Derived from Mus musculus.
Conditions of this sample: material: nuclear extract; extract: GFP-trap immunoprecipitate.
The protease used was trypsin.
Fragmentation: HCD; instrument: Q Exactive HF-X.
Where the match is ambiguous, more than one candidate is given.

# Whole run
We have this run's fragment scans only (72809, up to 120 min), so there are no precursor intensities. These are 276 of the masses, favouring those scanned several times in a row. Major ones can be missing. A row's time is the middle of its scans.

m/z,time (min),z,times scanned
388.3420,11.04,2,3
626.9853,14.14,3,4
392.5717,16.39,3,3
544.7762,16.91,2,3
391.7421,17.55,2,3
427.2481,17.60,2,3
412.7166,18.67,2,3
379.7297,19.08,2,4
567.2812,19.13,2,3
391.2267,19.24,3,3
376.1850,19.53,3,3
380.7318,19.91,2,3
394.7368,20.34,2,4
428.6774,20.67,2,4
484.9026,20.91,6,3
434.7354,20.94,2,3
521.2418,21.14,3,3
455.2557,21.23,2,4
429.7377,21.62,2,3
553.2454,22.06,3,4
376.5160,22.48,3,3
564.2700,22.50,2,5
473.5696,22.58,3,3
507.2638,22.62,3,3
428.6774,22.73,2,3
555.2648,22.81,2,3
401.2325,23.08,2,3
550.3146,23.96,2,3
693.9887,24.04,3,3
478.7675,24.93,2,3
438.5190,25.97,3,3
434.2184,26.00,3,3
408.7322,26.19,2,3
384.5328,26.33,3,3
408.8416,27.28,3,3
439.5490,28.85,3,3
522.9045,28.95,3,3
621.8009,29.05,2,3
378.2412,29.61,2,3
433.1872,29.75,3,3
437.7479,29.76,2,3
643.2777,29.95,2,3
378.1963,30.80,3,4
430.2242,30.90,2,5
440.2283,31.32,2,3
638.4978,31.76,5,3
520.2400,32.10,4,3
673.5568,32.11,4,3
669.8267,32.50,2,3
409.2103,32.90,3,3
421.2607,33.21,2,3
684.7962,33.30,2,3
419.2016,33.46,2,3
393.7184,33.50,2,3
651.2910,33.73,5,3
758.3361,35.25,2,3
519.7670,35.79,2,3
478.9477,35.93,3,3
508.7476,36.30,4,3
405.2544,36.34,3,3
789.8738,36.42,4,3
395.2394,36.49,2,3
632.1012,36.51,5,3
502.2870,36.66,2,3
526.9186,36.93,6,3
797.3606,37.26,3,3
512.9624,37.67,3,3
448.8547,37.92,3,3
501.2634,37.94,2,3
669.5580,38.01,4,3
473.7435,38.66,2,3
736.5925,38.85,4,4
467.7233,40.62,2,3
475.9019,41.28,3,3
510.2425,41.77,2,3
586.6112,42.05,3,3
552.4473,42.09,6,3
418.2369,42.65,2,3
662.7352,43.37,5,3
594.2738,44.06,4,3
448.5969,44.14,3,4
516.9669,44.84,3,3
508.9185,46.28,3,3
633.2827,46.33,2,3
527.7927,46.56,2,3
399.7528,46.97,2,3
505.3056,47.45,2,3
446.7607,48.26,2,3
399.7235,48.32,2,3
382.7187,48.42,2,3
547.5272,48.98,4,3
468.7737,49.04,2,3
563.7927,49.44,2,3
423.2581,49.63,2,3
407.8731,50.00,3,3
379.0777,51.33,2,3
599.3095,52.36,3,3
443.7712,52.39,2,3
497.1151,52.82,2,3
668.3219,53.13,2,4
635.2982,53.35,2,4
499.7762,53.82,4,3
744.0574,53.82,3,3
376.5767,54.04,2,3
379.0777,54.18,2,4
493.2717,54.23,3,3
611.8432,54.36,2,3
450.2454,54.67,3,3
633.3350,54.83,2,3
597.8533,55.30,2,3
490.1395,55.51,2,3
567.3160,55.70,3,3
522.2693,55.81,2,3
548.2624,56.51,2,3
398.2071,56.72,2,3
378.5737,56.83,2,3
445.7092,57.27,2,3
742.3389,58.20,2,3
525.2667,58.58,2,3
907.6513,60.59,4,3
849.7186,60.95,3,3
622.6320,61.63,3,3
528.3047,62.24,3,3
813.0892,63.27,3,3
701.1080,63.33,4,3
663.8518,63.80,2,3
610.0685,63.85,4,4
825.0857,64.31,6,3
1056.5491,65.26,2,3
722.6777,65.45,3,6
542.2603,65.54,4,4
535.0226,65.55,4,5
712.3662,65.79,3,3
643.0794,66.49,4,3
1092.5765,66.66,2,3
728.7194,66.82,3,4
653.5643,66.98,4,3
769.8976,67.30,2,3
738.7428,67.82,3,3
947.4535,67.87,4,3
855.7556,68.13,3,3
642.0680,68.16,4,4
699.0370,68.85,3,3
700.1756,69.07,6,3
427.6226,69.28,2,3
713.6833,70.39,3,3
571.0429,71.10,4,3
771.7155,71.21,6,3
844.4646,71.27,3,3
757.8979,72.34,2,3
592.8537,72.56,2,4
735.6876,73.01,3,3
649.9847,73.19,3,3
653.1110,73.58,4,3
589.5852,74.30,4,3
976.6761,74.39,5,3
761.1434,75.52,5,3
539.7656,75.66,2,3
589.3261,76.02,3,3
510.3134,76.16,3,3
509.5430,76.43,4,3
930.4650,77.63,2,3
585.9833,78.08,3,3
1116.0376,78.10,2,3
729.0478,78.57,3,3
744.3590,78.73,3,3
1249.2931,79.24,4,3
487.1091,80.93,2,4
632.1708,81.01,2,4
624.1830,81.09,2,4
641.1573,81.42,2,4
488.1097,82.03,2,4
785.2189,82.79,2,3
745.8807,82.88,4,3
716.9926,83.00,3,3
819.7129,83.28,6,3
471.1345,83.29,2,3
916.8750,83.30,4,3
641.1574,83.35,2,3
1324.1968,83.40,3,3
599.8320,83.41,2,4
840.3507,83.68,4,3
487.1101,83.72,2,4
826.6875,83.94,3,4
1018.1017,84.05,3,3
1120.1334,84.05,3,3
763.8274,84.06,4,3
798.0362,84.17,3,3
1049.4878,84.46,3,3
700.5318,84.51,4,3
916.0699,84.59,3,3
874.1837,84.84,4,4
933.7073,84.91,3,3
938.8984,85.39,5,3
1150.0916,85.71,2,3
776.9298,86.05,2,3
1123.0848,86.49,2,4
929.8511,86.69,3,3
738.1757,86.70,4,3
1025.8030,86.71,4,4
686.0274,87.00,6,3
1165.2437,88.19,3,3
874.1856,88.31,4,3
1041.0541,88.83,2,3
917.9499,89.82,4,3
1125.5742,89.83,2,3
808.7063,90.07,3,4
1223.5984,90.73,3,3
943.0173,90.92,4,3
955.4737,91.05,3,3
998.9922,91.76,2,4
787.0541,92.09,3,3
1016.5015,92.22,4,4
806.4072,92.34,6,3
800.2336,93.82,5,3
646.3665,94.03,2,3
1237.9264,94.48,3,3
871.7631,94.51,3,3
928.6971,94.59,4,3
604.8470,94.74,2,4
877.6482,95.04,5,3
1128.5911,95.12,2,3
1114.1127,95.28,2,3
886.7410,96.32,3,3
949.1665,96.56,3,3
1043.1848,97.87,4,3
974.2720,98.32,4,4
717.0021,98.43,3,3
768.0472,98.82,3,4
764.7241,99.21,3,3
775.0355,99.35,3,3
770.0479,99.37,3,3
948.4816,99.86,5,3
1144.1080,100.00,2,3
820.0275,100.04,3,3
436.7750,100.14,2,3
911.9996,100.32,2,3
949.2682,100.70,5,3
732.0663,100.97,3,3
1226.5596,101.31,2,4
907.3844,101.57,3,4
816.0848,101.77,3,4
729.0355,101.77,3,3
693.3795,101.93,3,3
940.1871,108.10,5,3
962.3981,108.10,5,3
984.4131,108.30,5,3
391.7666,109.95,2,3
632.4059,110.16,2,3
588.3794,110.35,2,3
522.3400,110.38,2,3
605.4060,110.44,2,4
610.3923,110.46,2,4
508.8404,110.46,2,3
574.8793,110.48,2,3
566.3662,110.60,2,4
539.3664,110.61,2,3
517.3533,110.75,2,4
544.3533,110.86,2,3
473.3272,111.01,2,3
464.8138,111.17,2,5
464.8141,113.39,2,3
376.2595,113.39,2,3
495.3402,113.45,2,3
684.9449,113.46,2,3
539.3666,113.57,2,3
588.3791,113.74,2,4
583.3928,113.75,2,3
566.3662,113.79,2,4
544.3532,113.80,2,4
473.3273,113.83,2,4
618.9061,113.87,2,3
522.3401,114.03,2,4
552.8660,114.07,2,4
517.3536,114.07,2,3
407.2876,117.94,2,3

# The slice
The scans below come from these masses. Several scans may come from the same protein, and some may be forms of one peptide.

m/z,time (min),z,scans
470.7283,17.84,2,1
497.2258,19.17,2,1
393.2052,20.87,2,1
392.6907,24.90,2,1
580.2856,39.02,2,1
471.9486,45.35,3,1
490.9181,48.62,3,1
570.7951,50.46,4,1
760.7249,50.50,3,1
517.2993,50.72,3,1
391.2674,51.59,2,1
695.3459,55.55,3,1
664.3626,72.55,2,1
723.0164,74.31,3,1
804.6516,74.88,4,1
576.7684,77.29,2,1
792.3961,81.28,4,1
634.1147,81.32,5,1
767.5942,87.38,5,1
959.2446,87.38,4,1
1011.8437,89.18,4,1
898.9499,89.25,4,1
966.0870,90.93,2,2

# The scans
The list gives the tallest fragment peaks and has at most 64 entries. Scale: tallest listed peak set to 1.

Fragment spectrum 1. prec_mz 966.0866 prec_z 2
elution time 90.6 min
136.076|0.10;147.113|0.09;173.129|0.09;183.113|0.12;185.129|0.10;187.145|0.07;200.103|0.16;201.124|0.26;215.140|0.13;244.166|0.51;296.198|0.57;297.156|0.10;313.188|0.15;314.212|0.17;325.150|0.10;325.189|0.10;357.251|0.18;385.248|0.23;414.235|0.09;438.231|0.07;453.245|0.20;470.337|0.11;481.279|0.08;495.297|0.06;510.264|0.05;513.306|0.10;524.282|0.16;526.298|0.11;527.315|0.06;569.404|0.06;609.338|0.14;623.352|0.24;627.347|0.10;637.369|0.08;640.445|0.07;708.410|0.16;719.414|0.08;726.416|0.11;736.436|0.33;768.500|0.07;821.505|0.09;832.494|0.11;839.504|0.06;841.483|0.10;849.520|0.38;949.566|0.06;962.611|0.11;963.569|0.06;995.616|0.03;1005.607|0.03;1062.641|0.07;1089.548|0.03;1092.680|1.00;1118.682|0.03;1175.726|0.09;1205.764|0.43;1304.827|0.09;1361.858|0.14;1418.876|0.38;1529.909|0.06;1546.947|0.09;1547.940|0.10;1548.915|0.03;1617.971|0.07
Sequences that fit: {"VTIAQGGVLPNIQAVLLPK": 0.99}
Peak assignments: {"y1+": 147.113, "y2+": 244.166, "y3+": 357.251, "y4+": 470.337, "y5+": 569.404, "y6+": 640.445, "y7+": 768.500, "y10+": 1092.680, "y11+": 1205.764, "y12+": 1304.827, "y13+": 1361.858, "y14+": 1418.876, "y15+": 1546.947, "y16+": 1617.971, "b2+": 201.124, "b3+": 314.212, "b4+": 385.248, "b5+": 513.306, "b7+": 627.347, "b8+": 726.416, "b9+": 839.504, "y15-NH3+": 1529.909, "b2-H2O+": 183.113, "b3-H2O+": 296.198, "b5-H2O+": 495.297, "b7-H2O+": 609.338, "b8-H2O+": 708.410, "a2+": 173.129, "internal IA": 185.129, "internal TI-CO": 187.145, "internal AQ": 200.103, "internal TI": 215.140, "internal IAQ": 313.188, "internal LPN": 325.189, "internal TIAQ": 414.235, "internal PNIQ": 453.245, "internal PNIQA": 524.282, "internal PNIQAV": 623.352, "y15+ iso1": 1547.940}

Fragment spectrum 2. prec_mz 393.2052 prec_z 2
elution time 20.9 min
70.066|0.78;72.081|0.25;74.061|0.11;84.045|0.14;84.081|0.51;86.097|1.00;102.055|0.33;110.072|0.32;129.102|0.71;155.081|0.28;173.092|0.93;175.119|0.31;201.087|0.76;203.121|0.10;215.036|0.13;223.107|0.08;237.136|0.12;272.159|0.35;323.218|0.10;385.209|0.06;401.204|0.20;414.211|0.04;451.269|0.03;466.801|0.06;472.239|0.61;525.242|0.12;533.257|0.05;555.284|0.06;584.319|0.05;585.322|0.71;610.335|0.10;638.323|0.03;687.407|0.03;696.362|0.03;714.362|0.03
Sequences that fit: {"AELAESR(+10.01)": 0.99}
Peak assignments: {"y2+": 272.159, "y3+": 401.204, "y4+": 472.239, "y5+": 585.322, "y6+": 714.362, "b2+": 201.087, "b4+": 385.209, "y6-H2O+": 696.362, "a2+": 173.092, "immonium E-H2O": 84.045, "immonium L/I": 86.097, "immonium E": 102.055}

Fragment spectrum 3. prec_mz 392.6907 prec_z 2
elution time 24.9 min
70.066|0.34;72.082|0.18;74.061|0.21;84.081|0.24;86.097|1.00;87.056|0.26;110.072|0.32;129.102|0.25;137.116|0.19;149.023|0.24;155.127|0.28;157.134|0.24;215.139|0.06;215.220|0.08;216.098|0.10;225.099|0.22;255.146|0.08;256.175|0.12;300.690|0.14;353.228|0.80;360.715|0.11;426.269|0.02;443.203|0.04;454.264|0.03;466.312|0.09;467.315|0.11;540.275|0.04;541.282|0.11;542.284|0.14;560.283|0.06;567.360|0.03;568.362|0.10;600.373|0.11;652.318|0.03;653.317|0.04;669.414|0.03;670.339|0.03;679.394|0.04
Sequences that fit: not identified

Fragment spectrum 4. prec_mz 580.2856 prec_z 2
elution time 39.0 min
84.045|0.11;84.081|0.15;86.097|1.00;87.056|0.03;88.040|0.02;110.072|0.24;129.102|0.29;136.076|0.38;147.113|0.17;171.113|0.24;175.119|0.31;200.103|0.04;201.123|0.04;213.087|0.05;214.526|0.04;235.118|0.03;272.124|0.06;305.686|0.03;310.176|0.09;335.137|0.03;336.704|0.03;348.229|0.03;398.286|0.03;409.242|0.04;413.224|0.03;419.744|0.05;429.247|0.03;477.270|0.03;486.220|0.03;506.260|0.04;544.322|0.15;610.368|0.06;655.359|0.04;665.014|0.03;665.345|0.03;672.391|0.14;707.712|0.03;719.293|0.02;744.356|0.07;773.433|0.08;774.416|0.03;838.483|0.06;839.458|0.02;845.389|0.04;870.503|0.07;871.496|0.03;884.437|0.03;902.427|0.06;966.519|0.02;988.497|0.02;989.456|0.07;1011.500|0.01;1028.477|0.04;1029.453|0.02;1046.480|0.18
Sequences that fit: {"IGSGTYGDVYK": 0.99}
Peak assignments: {"y1+": 147.113, "y2+": 310.176, "y3+": 409.242, "y6+": 744.356, "y8+": 902.427, "y9+": 989.456, "y10+": 1046.480, "b2+": 171.113, "y1-H2O+": 129.102, "y4-H2O+": 506.260, "y10-H2O+": 1028.477, "y10-NH3+": 1029.453, "internal GDV": 272.124, "immonium K-NH3": 84.081, "immonium L/I": 86.097, "immonium D": 88.040, "immonium Y": 136.076}

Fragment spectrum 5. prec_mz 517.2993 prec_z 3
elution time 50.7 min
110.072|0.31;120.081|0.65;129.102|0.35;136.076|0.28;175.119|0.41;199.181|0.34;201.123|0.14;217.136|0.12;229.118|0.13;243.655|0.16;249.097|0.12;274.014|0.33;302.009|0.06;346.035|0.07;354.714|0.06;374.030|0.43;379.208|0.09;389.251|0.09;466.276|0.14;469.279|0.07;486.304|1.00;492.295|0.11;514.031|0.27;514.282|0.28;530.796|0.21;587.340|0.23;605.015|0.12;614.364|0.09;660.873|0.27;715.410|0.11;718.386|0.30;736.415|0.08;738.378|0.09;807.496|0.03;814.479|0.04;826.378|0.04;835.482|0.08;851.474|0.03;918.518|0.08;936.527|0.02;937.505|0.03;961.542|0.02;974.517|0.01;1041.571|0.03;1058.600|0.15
Sequences that fit: {"LLQHPFVTQPLTR": 0.99}
Peak assignments: {"y1+": 175.119, "y3+": 389.251, "y4+": 486.304, "y4++": 243.655, "y5+": 614.364, "y6+": 715.410, "y7+": 814.479, "y8+": 961.542, "y9+": 1058.600, "b4+": 492.295, "b6+": 736.415, "b7+": 835.482, "b8+": 936.527, "y4-NH3+": 469.279, "y9-NH3+": 1041.571, "b8-H2O+": 918.518, "a2+": 199.181, "internal VT": 201.123, "internal LQH": 379.208, "immonium H": 110.072, "immonium F": 120.081}

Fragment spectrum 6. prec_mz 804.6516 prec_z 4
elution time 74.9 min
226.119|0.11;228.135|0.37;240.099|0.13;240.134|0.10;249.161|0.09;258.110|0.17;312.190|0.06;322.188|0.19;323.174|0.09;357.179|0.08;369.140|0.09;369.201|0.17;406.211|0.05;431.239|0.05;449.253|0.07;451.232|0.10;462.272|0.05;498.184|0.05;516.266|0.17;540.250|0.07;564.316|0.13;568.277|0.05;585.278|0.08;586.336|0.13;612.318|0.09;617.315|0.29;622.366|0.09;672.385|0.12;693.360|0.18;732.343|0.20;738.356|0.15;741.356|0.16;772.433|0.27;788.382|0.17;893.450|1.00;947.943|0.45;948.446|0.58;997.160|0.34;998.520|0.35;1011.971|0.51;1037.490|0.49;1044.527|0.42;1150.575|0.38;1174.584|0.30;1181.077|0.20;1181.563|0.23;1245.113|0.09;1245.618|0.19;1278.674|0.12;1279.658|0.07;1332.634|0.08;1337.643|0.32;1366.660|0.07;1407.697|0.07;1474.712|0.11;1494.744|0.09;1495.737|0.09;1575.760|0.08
Sequences that fit: {"VQEQELKYEFEQGLSEKLSEQELEFR": 0.99}
Peak assignments: {"y2+": 322.188, "y3+": 451.232, "y3++": 226.119, "y4+": 564.316, "y5+": 693.360, "y8+": 1037.490, "y9+": 1150.575, "y10+": 1278.674, "y11+": 1407.697, "y12+": 1494.744, "y19++": 1181.077, "y20++": 1245.113, "b2+": 228.135, "b3+": 357.179, "internal KYEF": 568.277, "y20++ iso1": 1245.618, "y12+ iso1": 1495.737}

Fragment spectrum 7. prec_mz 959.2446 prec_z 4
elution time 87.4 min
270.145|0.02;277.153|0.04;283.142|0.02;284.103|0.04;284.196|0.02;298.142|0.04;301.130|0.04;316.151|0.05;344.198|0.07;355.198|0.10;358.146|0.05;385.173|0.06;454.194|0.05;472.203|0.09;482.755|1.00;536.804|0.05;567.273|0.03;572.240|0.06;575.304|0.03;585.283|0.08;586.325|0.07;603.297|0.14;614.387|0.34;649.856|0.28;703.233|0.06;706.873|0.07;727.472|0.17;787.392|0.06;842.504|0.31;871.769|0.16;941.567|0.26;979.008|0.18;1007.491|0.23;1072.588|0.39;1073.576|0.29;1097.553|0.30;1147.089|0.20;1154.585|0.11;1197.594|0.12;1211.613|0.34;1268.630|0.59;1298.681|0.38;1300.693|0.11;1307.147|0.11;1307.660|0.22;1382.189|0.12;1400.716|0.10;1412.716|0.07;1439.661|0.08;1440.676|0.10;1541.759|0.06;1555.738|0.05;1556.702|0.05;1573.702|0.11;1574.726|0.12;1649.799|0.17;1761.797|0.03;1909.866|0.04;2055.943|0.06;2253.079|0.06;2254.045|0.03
Sequences that fit: {"DISSSLIALADKHAREVEEEVENPEMVDLPEKLK": 0.90}
Peak assignments: {"y5+": 614.387, "y6+": 727.472, "y7+": 842.504, "y8+": 941.567, "y9++": 536.804, "y11++": 649.856, "y12++": 706.873, "b3+": 316.151, "b6+": 603.297, "b20++": 1097.553, "b21++": 1147.089, "b22++": 1211.613, "b23++": 1268.630, "y20-H2O++": 1197.594, "b3-H2O+": 298.142, "b4-H2O+": 385.173, "b5-H2O+": 472.203, "b6-H2O+": 585.283, "a6+": 575.304, "internal PEK": 355.198, "internal PEM": 358.146, "internal PEMVD": 572.240}

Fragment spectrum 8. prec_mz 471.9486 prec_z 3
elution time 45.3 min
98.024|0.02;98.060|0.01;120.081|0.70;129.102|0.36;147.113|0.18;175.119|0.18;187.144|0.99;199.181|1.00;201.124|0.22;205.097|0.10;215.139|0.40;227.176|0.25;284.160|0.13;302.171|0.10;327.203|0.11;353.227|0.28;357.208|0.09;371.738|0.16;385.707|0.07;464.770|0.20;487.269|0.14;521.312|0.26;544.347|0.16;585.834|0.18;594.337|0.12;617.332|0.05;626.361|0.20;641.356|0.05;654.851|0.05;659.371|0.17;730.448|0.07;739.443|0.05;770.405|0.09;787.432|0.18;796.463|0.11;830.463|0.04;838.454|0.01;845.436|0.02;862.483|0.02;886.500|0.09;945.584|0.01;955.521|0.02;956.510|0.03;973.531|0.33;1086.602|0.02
Sequences that fit: {"LITLSVQDAPTKK": 0.99}
Peak assignments: {"y1+": 147.113, "y5+": 544.347, "y6+": 659.371, "y7+": 787.432, "y8+": 886.500, "y9+": 973.531, "y9++": 487.269, "y11++": 594.337, "b2+": 227.176, "y1-H2O+": 129.102, "y6-H2O+": 641.356, "y7-NH3+": 770.405, "y7-NH3++": 385.707, "y9-H2O+": 955.521, "y9-NH3+": 956.510, "a2+": 199.181, "internal TLS-H2O": 284.160, "internal TLS": 302.171, "internal PTK": 327.203}

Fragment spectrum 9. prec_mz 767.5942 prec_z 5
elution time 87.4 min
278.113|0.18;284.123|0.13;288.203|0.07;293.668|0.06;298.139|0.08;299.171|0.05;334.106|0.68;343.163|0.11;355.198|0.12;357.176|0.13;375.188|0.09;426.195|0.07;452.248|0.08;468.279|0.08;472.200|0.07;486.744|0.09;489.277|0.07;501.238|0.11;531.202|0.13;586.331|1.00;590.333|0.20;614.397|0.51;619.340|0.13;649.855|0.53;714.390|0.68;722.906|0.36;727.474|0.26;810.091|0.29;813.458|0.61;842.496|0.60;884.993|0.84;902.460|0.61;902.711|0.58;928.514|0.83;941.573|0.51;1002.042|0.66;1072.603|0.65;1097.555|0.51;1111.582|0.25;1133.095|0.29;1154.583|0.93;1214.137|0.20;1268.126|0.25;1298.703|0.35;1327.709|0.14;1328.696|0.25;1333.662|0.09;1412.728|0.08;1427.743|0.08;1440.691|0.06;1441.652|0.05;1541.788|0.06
Same neutral mass as scan 7, in a different charge state and at about the same time. The peaks in common include that scan's b20++, y5+, y6+, y7+, y8+ and y11++.
Sequences that fit: {"DISSSLIALADKHAREVEEEVENPEMVDLPEKLK": 0.90}
Peak assignments: {"y5+": 614.397, "y6+": 727.474, "y7+": 842.496, "y8+": 941.573, "y9+": 1072.603, "y11+": 1298.703, "y11++": 649.855, "y12+": 1412.728, "y13+": 1541.788, "b20++": 1097.555, "b3-H2O+": 298.139, "b5-H2O+": 472.200, "internal VEN": 343.163, "internal PEK": 355.198, "internal ISSS": 375.188, "internal LPEK": 468.279}

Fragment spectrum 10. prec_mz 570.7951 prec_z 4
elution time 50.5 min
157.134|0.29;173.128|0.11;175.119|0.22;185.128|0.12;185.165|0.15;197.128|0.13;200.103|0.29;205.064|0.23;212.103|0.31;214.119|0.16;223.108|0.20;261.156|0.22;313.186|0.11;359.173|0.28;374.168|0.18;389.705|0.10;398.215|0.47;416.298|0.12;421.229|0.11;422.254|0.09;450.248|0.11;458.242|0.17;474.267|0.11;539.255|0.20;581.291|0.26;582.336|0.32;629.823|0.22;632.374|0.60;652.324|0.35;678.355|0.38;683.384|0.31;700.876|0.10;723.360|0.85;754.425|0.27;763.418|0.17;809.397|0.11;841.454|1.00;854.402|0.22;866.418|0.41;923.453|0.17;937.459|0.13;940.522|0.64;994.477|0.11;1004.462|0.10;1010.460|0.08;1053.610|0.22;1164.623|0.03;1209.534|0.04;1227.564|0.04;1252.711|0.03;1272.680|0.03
Sequences that fit: {"ALQHMAAMSSAQIVSATAIHNK": 0.99}
Peak assignments: {"y2+": 261.156, "y3+": 398.215, "y5+": 582.336, "y6+": 683.384, "y7+": 754.425, "y8+": 841.454, "y8++": 421.229, "y9+": 940.522, "y10+": 1053.610, "y12+": 1252.711, "b2+": 185.128, "b3+": 313.186, "b4+": 450.248, "b5+": 581.291, "b6+": 652.324, "b7+": 723.360, "b8+": 854.402, "b12+": 1227.564, "b10-H2O+": 1010.460, "a2+": 157.134, "a4+": 422.254, "internal AQ": 200.103, "internal SSAQ": 374.168}

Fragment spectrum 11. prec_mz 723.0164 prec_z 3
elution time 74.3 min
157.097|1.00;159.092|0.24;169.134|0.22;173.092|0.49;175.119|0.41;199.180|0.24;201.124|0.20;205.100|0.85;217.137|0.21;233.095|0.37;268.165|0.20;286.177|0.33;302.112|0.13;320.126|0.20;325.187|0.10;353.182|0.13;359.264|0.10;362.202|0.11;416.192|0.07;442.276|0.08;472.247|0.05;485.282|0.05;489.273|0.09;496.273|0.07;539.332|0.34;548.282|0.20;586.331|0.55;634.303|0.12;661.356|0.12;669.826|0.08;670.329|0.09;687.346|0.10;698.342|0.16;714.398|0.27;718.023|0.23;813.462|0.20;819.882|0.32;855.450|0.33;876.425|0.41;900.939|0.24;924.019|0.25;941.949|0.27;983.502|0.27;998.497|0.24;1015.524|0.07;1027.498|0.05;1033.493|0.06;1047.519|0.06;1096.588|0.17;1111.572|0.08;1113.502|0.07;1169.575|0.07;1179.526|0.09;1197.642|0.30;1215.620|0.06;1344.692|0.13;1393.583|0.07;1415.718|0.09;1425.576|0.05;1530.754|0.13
Sequences that fit: {"TMSMSVDAFTIQGHLWQSK": 0.99}
Peak assignments: {"y3+": 362.202, "y4+": 548.282, "y5+": 661.356, "y7+": 855.450, "y8+": 983.502, "y9+": 1096.588, "y10+": 1197.642, "y11+": 1344.692, "y12+": 1415.718, "y13+": 1530.754, "y18++": 1033.493, "b2+": 233.095, "b3+": 320.126, "y3-NH3++": 173.092, "b3-H2O+": 302.112, "a2+": 205.100, "immonium W": 159.092}

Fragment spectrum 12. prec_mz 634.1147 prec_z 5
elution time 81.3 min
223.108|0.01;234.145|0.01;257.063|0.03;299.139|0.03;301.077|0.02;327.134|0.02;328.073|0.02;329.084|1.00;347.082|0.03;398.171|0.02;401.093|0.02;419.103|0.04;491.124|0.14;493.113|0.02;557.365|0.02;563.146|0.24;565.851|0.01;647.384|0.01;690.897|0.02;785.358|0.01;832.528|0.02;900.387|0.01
Sequences that fit: {"YYAVNFPMRDGIDDESYGQIFKPIISK": 0.90}
Peak assignments: {"y2+": 234.145, "y5+": 557.365, "y7+": 832.528, "y10++": 565.851, "y11++": 647.384, "y12++": 690.897, "b2+": 327.134, "b3+": 398.171, "a2+": 299.139}

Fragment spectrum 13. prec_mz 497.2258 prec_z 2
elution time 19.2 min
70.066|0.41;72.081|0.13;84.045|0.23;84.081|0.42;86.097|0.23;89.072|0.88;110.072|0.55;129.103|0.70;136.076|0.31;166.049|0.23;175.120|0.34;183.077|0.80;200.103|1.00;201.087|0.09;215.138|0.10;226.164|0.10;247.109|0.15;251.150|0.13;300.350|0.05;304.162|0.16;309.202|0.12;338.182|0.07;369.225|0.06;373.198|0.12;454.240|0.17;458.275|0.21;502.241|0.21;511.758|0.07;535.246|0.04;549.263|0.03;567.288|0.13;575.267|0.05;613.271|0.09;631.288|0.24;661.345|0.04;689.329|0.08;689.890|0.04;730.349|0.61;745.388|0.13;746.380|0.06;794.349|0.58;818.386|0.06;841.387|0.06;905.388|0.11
Sequences that fit: {"AQYEEM(+15.99)AK(+8.01)": 0.99}
Peak assignments: {"y2+": 226.164, "y3+": 373.198, "y4+": 502.241, "y5+": 631.288, "y6+": 794.349, "b2+": 200.103, "y3-CH4SO+": 309.202, "y5-CH4SO+": 567.288, "y5-H2O+": 613.271, "y6-CH4SO+": 730.349, "y7-NH3+": 905.388, "b2-NH3+": 183.077, "immonium E-H2O": 84.045, "immonium Y": 136.076}

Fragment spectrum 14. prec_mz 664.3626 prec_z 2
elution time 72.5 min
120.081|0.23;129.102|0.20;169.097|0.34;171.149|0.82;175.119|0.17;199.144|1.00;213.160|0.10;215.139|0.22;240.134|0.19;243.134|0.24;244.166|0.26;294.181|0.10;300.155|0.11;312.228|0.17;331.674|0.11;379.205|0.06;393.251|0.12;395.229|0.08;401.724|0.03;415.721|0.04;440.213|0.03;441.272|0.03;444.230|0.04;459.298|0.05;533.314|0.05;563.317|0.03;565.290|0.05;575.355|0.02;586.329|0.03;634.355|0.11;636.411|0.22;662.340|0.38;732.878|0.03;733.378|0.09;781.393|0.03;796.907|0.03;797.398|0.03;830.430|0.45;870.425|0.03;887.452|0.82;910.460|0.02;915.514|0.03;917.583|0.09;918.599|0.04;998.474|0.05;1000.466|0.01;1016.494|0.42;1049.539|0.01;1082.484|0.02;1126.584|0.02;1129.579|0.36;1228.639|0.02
Sequences that fit: {"VVLEGPAPWGFR": 0.99}
Peak assignments: {"y1+": 175.119, "y3+": 379.205, "y4+": 565.290, "y5+": 662.340, "y6+": 733.378, "y7+": 830.430, "y7++": 415.721, "y8+": 887.452, "y8++": 444.230, "y9+": 1016.494, "y10+": 1129.579, "y11+": 1228.639, "b2+": 199.144, "b3+": 312.228, "b4+": 441.272, "y8-NH3+": 870.425, "a2+": 171.149, "internal PA": 169.097, "internal VL": 213.160, "internal LE-CO": 215.139, "internal LE": 243.134, "internal LEG": 300.155, "immonium F": 120.081}

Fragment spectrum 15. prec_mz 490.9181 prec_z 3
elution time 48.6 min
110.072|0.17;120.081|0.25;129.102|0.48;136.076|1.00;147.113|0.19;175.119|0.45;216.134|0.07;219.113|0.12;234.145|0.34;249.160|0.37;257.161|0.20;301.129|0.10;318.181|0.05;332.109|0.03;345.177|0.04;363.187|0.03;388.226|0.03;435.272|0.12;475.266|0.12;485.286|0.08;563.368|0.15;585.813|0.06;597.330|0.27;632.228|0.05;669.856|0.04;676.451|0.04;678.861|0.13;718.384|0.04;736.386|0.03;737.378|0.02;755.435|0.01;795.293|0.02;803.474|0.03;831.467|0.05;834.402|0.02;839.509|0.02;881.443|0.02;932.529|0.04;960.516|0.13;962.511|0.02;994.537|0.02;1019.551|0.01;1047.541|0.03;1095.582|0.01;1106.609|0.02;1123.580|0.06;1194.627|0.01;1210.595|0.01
Sequences that fit: {"YHSDEYIKFLR": 0.99}
Peak assignments: {"y1+": 175.119, "y3+": 435.272, "y4+": 563.368, "y5+": 676.451, "y6+": 839.509, "y9++": 585.813, "b2+": 301.129, "b5+": 632.228, "b6+": 795.293, "internal SDE": 332.109, "immonium H": 110.072, "immonium F": 120.081, "immonium Y": 136.076}
Likely co-fragmented peptide: LYSTIRPYLESK, charge 3, m/z 490.60; its peaks: y1+ 147.113, y2+ 234.145, y3+ 363.187, y6+ 736.386, b7+ 831.467, b8+ 994.537

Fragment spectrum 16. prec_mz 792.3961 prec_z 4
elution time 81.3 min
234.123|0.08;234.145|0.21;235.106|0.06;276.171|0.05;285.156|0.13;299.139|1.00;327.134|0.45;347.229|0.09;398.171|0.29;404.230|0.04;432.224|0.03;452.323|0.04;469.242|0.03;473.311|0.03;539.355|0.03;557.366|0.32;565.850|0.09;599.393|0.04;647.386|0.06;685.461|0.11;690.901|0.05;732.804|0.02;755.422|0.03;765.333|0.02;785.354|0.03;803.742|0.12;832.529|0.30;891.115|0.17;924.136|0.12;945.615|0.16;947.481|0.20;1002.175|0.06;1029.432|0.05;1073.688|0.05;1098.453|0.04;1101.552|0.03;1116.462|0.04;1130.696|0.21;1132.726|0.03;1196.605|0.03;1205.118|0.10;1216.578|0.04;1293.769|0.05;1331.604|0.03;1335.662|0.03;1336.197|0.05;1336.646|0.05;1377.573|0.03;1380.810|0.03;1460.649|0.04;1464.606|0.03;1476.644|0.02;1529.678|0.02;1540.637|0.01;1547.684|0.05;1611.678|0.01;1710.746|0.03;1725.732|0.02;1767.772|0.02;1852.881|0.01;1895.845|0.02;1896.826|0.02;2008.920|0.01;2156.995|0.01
The same neutral mass as scan 12, in a different charge state and at about the same time. The peaks in common include scan 12's b2+, b3+, y2+, y5+, y7+, y10++, y11++ and y12++.
Sequences that fit: {"YYAVNFPMRDGIDDESYGQIFKPIISK": 0.99}
Peak assignments: {"y2+": 234.145, "y3+": 347.229, "y5+": 557.366, "y6+": 685.461, "y7+": 832.529, "y8+": 945.615, "y8++": 473.311, "y10+": 1130.696, "y10++": 565.850, "y11+": 1293.769, "y11++": 647.386, "y12++": 690.901, "y13++": 755.422, "y21++": 1205.118, "y21+++": 803.742, "y23++": 1335.662, "y25+++": 947.481, "b2+": 327.134, "b3+": 398.171, "y5-H2O+": 539.355, "y21-NH3++": 1196.605, "a2+": 299.139, "internal YA": 235.106, "internal FK": 276.171, "internal AVN": 285.156, "internal AVNF": 432.224, "internal KPII": 452.323}

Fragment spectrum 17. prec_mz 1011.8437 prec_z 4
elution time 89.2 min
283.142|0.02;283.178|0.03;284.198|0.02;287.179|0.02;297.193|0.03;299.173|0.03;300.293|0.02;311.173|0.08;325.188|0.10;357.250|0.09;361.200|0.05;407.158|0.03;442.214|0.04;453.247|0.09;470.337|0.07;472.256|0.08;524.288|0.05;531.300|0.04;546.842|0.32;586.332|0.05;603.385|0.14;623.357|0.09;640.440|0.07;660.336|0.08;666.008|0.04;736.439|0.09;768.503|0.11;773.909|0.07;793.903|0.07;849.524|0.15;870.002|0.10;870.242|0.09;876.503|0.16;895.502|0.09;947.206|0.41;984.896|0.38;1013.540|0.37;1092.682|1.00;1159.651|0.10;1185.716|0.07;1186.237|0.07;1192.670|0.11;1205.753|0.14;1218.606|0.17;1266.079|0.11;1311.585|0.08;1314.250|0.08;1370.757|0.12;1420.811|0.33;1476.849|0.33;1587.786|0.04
Against scan 1, this peptide measures about 2113.19 Da heavier. Recurring here: that scan's y3+, y4+, y6+, y7+, y10+ and y11+.
Sequences that fit: {"HLQLAIRNDEELNKLLGRVTIAQGGVLPNIQAVLLPK": 0.90}
Peak assignments: {"y3+": 357.250, "y4+": 470.337, "y6+": 640.440, "y7+": 768.503, "y10+": 1092.682, "y10++": 546.842, "y11+": 1205.753, "y11++": 603.385, "y23++": 1185.716, "b9++": 531.300, "b11++": 660.336, "b13++": 773.909, "b25++": 1370.757, "b26+++": 947.206, "b27++": 1476.849, "b27+++": 984.896, "b3-H2O+": 361.200, "internal LLG": 284.198, "internal QAV": 299.173, "internal LPN": 325.188, "internal PNIQ": 453.247}

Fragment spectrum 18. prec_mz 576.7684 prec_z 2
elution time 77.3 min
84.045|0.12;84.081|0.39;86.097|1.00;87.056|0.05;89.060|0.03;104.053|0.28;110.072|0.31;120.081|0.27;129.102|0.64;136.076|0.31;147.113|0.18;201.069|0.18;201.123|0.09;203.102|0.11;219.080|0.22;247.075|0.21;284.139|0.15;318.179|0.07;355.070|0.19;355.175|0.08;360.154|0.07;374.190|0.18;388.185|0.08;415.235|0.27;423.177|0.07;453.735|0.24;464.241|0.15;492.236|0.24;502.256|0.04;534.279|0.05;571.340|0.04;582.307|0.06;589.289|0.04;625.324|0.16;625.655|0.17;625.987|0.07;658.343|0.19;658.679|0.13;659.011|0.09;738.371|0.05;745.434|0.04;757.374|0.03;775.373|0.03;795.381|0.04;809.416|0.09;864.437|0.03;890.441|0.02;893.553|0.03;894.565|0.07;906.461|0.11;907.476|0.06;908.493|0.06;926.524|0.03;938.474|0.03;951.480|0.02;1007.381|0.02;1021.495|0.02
Sequences that fit: {"MDPAWHPWL": 0.99}
Peak assignments: {"y2+": 318.179, "y3+": 415.235, "y5+": 738.371, "y6+": 809.416, "y7+": 906.461, "y7++": 453.735, "y8+": 1021.495, "b2+": 247.075, "y4-H2O+": 534.279, "a2+": 219.080, "internal PAW": 355.175, "internal PAWH": 492.236, "internal PAWHP": 589.289, "internal PAWHPW": 775.373, "immonium L/I": 86.097, "immonium M": 104.053, "immonium H": 110.072}

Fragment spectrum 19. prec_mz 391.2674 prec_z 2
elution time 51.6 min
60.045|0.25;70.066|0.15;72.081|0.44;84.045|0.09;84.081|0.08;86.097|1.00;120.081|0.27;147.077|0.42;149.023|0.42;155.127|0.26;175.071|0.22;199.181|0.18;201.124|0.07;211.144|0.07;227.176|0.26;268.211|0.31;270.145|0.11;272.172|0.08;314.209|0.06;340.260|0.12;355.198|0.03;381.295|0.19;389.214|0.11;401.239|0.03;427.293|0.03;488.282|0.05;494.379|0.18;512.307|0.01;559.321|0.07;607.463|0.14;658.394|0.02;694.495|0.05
Sequences that fit: {"SSLIILK(+8.01)": 0.99}
Peak assignments: {"y1+": 155.127, "y2+": 268.211, "y3+": 381.295, "y4+": 494.379, "y5+": 607.463, "y6+": 694.495, "b2+": 175.071, "b4+": 401.239, "b3-H2O+": 270.145, "a1+": 60.045, "a2+": 147.077, "internal LI-CO": 199.181, "internal SL": 201.124, "internal LI": 227.176, "internal SLI": 314.209, "internal LII": 340.260, "internal SLII": 427.293, "immonium L/I": 86.097}

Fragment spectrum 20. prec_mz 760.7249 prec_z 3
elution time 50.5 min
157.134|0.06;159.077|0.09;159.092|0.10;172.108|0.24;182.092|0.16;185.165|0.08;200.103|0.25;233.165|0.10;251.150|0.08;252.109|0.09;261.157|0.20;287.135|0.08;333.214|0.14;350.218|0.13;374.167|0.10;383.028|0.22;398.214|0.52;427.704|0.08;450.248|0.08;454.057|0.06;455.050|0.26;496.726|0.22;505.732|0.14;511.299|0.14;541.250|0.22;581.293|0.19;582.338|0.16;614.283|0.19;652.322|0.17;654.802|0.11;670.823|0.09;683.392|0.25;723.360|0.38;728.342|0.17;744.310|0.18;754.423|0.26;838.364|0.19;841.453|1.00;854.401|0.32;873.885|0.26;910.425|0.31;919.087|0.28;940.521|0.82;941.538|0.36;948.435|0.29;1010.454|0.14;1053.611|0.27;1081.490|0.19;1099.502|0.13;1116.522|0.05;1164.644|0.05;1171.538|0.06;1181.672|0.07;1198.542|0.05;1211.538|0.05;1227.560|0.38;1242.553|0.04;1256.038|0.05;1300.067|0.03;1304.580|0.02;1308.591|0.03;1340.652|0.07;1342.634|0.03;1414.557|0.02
The same neutral mass as scan 10, in a different charge state and at about the same time. Recurring here: that scan's y2+, y3+, y5+, y6+, y7+, y8+, y9+ and y10+.
Sequences that fit: {"ALQHMAAMSSAQIVSATAIHNK": 0.99}
Peak assignments: {"y2+": 261.157, "y3+": 398.214, "y4+": 511.299, "y5+": 582.338, "y6+": 683.392, "y7+": 754.423, "y8+": 841.453, "y9+": 940.521, "y10+": 1053.611, "y11+": 1181.672, "b4+": 450.248, "b5+": 581.293, "b6+": 652.322, "b7+": 723.360, "b8+": 854.401, "b8++": 427.704, "b11+": 1099.502, "b12+": 1227.560, "b12++": 614.283, "b13+": 1340.652, "b13++": 670.823, "y11-NH3+": 1164.644, "b10-H2O+": 1010.454, "b10-H2O++": 505.732, "b11-H2O+": 1081.490, "b11-H2O++": 541.250, "a2+": 157.134, "internal SA": 159.077, "internal AQ-CO": 172.108, "internal AQ": 200.103, "internal IH": 251.150, "internal HN": 252.109, "internal SAQ": 287.135, "internal SSAQ": 374.167}

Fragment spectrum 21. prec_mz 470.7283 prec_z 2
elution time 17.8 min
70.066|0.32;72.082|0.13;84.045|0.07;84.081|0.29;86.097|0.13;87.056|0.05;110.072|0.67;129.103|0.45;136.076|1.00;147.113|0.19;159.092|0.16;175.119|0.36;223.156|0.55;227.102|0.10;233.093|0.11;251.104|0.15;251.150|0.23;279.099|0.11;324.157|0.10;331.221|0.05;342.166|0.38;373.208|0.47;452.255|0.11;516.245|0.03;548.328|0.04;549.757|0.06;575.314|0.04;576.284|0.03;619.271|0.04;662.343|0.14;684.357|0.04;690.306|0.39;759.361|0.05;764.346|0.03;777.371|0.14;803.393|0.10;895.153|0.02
Sequences that fit: {"HIAEEADR": 0.80}
Peak assignments: {"y1+": 175.119, "y5+": 619.271, "y6+": 690.306, "y7+": 803.393, "b2+": 251.150, "a2+": 223.156, "immonium E-H2O": 84.045, "immonium L/I": 86.097, "immonium H": 110.072}

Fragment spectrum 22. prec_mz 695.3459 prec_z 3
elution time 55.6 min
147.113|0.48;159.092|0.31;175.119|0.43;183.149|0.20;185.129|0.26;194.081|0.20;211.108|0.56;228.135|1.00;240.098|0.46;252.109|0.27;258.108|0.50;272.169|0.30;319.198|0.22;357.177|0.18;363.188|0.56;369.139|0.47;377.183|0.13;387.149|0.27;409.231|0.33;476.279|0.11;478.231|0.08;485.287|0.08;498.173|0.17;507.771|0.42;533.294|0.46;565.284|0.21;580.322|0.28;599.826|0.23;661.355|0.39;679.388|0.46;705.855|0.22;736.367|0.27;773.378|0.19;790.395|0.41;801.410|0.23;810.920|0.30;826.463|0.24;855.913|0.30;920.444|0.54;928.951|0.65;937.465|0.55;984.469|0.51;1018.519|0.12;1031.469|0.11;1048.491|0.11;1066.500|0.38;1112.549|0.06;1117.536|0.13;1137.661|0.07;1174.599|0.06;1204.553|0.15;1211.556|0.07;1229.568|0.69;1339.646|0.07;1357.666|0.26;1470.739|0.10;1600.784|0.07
Relative to scan 6, the neutral mass is about 1131.56 Da lighter. The peaks in common include scan 6's b2+ and b3+. Moved by the same mass: scan 6's y10+ to 147.113 (y1+ here), y12+ to 363.188 (y3+ here).
Sequences that fit: {"VQEQELKYEFEQGLSEK": 0.99}
Peak assignments: {"y1+": 147.113, "y3+": 363.188, "y5+": 533.294, "y6+": 661.355, "y7+": 790.395, "y8+": 937.465, "y9+": 1066.500, "y10+": 1229.568, "y11+": 1357.666, "y12+": 1470.739, "y15++": 928.951, "b2+": 228.135, "b3+": 357.177, "b8+": 1018.519, "y8-NH3+": 920.444, "y9-H2O+": 1048.491, "y10-H2O+": 1211.556, "y11-H2O+": 1339.646, "y14-NH3++": 855.913, "y16-NH3++": 984.469, "b2-NH3+": 211.108, "b9-H2O++": 565.284, "internal QE-H2O": 240.098, "internal QE": 258.108, "internal EQE-H2O": 369.139, "internal EQE": 387.149}

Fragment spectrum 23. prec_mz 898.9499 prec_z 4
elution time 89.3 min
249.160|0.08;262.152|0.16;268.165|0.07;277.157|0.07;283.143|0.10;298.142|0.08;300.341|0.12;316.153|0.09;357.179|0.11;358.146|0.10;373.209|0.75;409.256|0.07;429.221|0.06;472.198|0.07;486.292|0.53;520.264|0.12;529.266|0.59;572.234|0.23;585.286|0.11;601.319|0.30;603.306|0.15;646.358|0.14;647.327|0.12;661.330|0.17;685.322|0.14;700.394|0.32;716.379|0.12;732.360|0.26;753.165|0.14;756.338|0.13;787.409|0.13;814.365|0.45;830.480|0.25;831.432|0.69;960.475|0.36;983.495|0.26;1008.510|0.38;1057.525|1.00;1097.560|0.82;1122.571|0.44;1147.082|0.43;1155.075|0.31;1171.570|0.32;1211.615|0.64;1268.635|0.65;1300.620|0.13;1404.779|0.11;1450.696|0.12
Compared with scan 9, this peptide measures about 241.16 Da lighter. Shared peaks include scan 9's b20++. Shifted by that mass, divided by the ion's charge: that scan's y7+ to 601.319 (y5+ here), y8+ to 700.394 (y6+ here), y9+ to 831.432 (y7+ here), y11+ to 1057.525 (y9+ here), y11++ to 529.266 (y9++ here).
Sequences that fit: {"DISSSLIALADKHAREVEEEVENPEMVDLPEK": 0.90}
Peak assignments: {"y3+": 373.209, "y4+": 486.292, "y5+": 601.319, "y6+": 700.394, "y7+": 831.432, "y8+": 960.475, "y9+": 1057.525, "y9++": 529.266, "y10+": 1171.570, "y11+": 1300.620, "b3+": 316.153, "b6+": 603.306, "b7+": 716.379, "b8+": 787.409, "b20++": 1097.560, "b21++": 1147.082, "b22++": 1211.615, "b23++": 1268.635, "y9-H2O++": 520.264, "y13-NH3++": 756.338, "b3-H2O+": 298.142, "b5-H2O+": 472.198, "b6-H2O+": 585.286, "internal PEM": 358.146, "internal PEMVDL": 685.322}

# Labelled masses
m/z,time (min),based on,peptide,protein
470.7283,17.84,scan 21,HIAEEADR (uncertain),"Tpm3 (or a close relative), if the peptide is right"
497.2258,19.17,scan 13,AQYEEM(+15.99)AK(+8.01),-
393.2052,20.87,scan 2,AELAESR(+10.01),Tpm3 (or a close relative)
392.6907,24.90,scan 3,unknown,-
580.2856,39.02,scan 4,IGSGTYGDVYK,Map4k3
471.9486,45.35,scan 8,LITLSVQDAPTKK,Dgcr8
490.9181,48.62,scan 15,YHSDEYIKFLR,Hdac2
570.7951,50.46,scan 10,ALQHMAAMSSAQIVSATAIHNK,Tead1
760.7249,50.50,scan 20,ALQHMAAMSSAQIVSATAIHNK,Tead1
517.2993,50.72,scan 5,LLQHPFVTQPLTR,Map4k3
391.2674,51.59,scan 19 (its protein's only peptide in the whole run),SSLIILK(+8.01),Psma5 (rests on one peptide)
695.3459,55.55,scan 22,VQEQELKYEFEQGLSEK,Immt
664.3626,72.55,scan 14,VVLEGPAPWGFR,Pdlim7
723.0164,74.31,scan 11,TMSMSVDAFTIQGHLWQSK,Camsap3
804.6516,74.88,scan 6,VQEQELKYEFEQGLSEKLSEQELEFR,Immt
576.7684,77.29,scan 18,MDPAWHPWL,Trrap
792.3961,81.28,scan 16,YYAVNFPMRDGIDDESYGQIFKPIISK,Hdac2
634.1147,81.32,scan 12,YYAVNFPMRDGIDDESYGQIFKPIISK,Hdac2
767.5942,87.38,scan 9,DISSSLIALADKHAREVEEEVENPEMVDLPEKLK,Mta1
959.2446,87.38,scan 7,DISSSLIALADKHAREVEEEVENPEMVDLPEKLK,Mta1
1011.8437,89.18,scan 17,HLQLAIRNDEELNKLLGRVTIAQGGVLPNIQAVLLPK,H2ac4 (or a close relative)
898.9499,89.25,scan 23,DISSSLIALADKHAREVEEEVENPEMVDLPEK,Mta1
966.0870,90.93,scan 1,VTIAQGGVLPNIQAVLLPK,H2ac4 (or a close relative)

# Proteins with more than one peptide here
- Scans 1 and 17: 2 peptides of Histone H2A type 1-B (H2ac4, C0HKE1). These scans cover residues 83-119 of its 130 residues. Each could also come from a close relative.
- Scans 4 and 5: 2 peptides of Mitogen-activated protein kinase kinase kinase kinase 3 (Map4k3, Q99JP0). These scans cover residues 22-32 and 267-279 of its 894 residues.
- Scans 6 and 22: 2 peptides of MICOS complex subunit Mic60 (Immt, Q8CAQ8). These scans cover residues 499-524 of its 757 residues.
- Scans 7, 9 and 23: 2 peptides of Metastasis-associated protein MTA1 isoform 11 (Mta1, M1VHG6). These scans cover residues 50-83 of its 702 residues.
- Scans 12, 15 and 16: 2 peptides of Histone deacetylase 2 (Hdac2, P70288). These scans cover residues 68-78 and 222-248 of its 488 residues.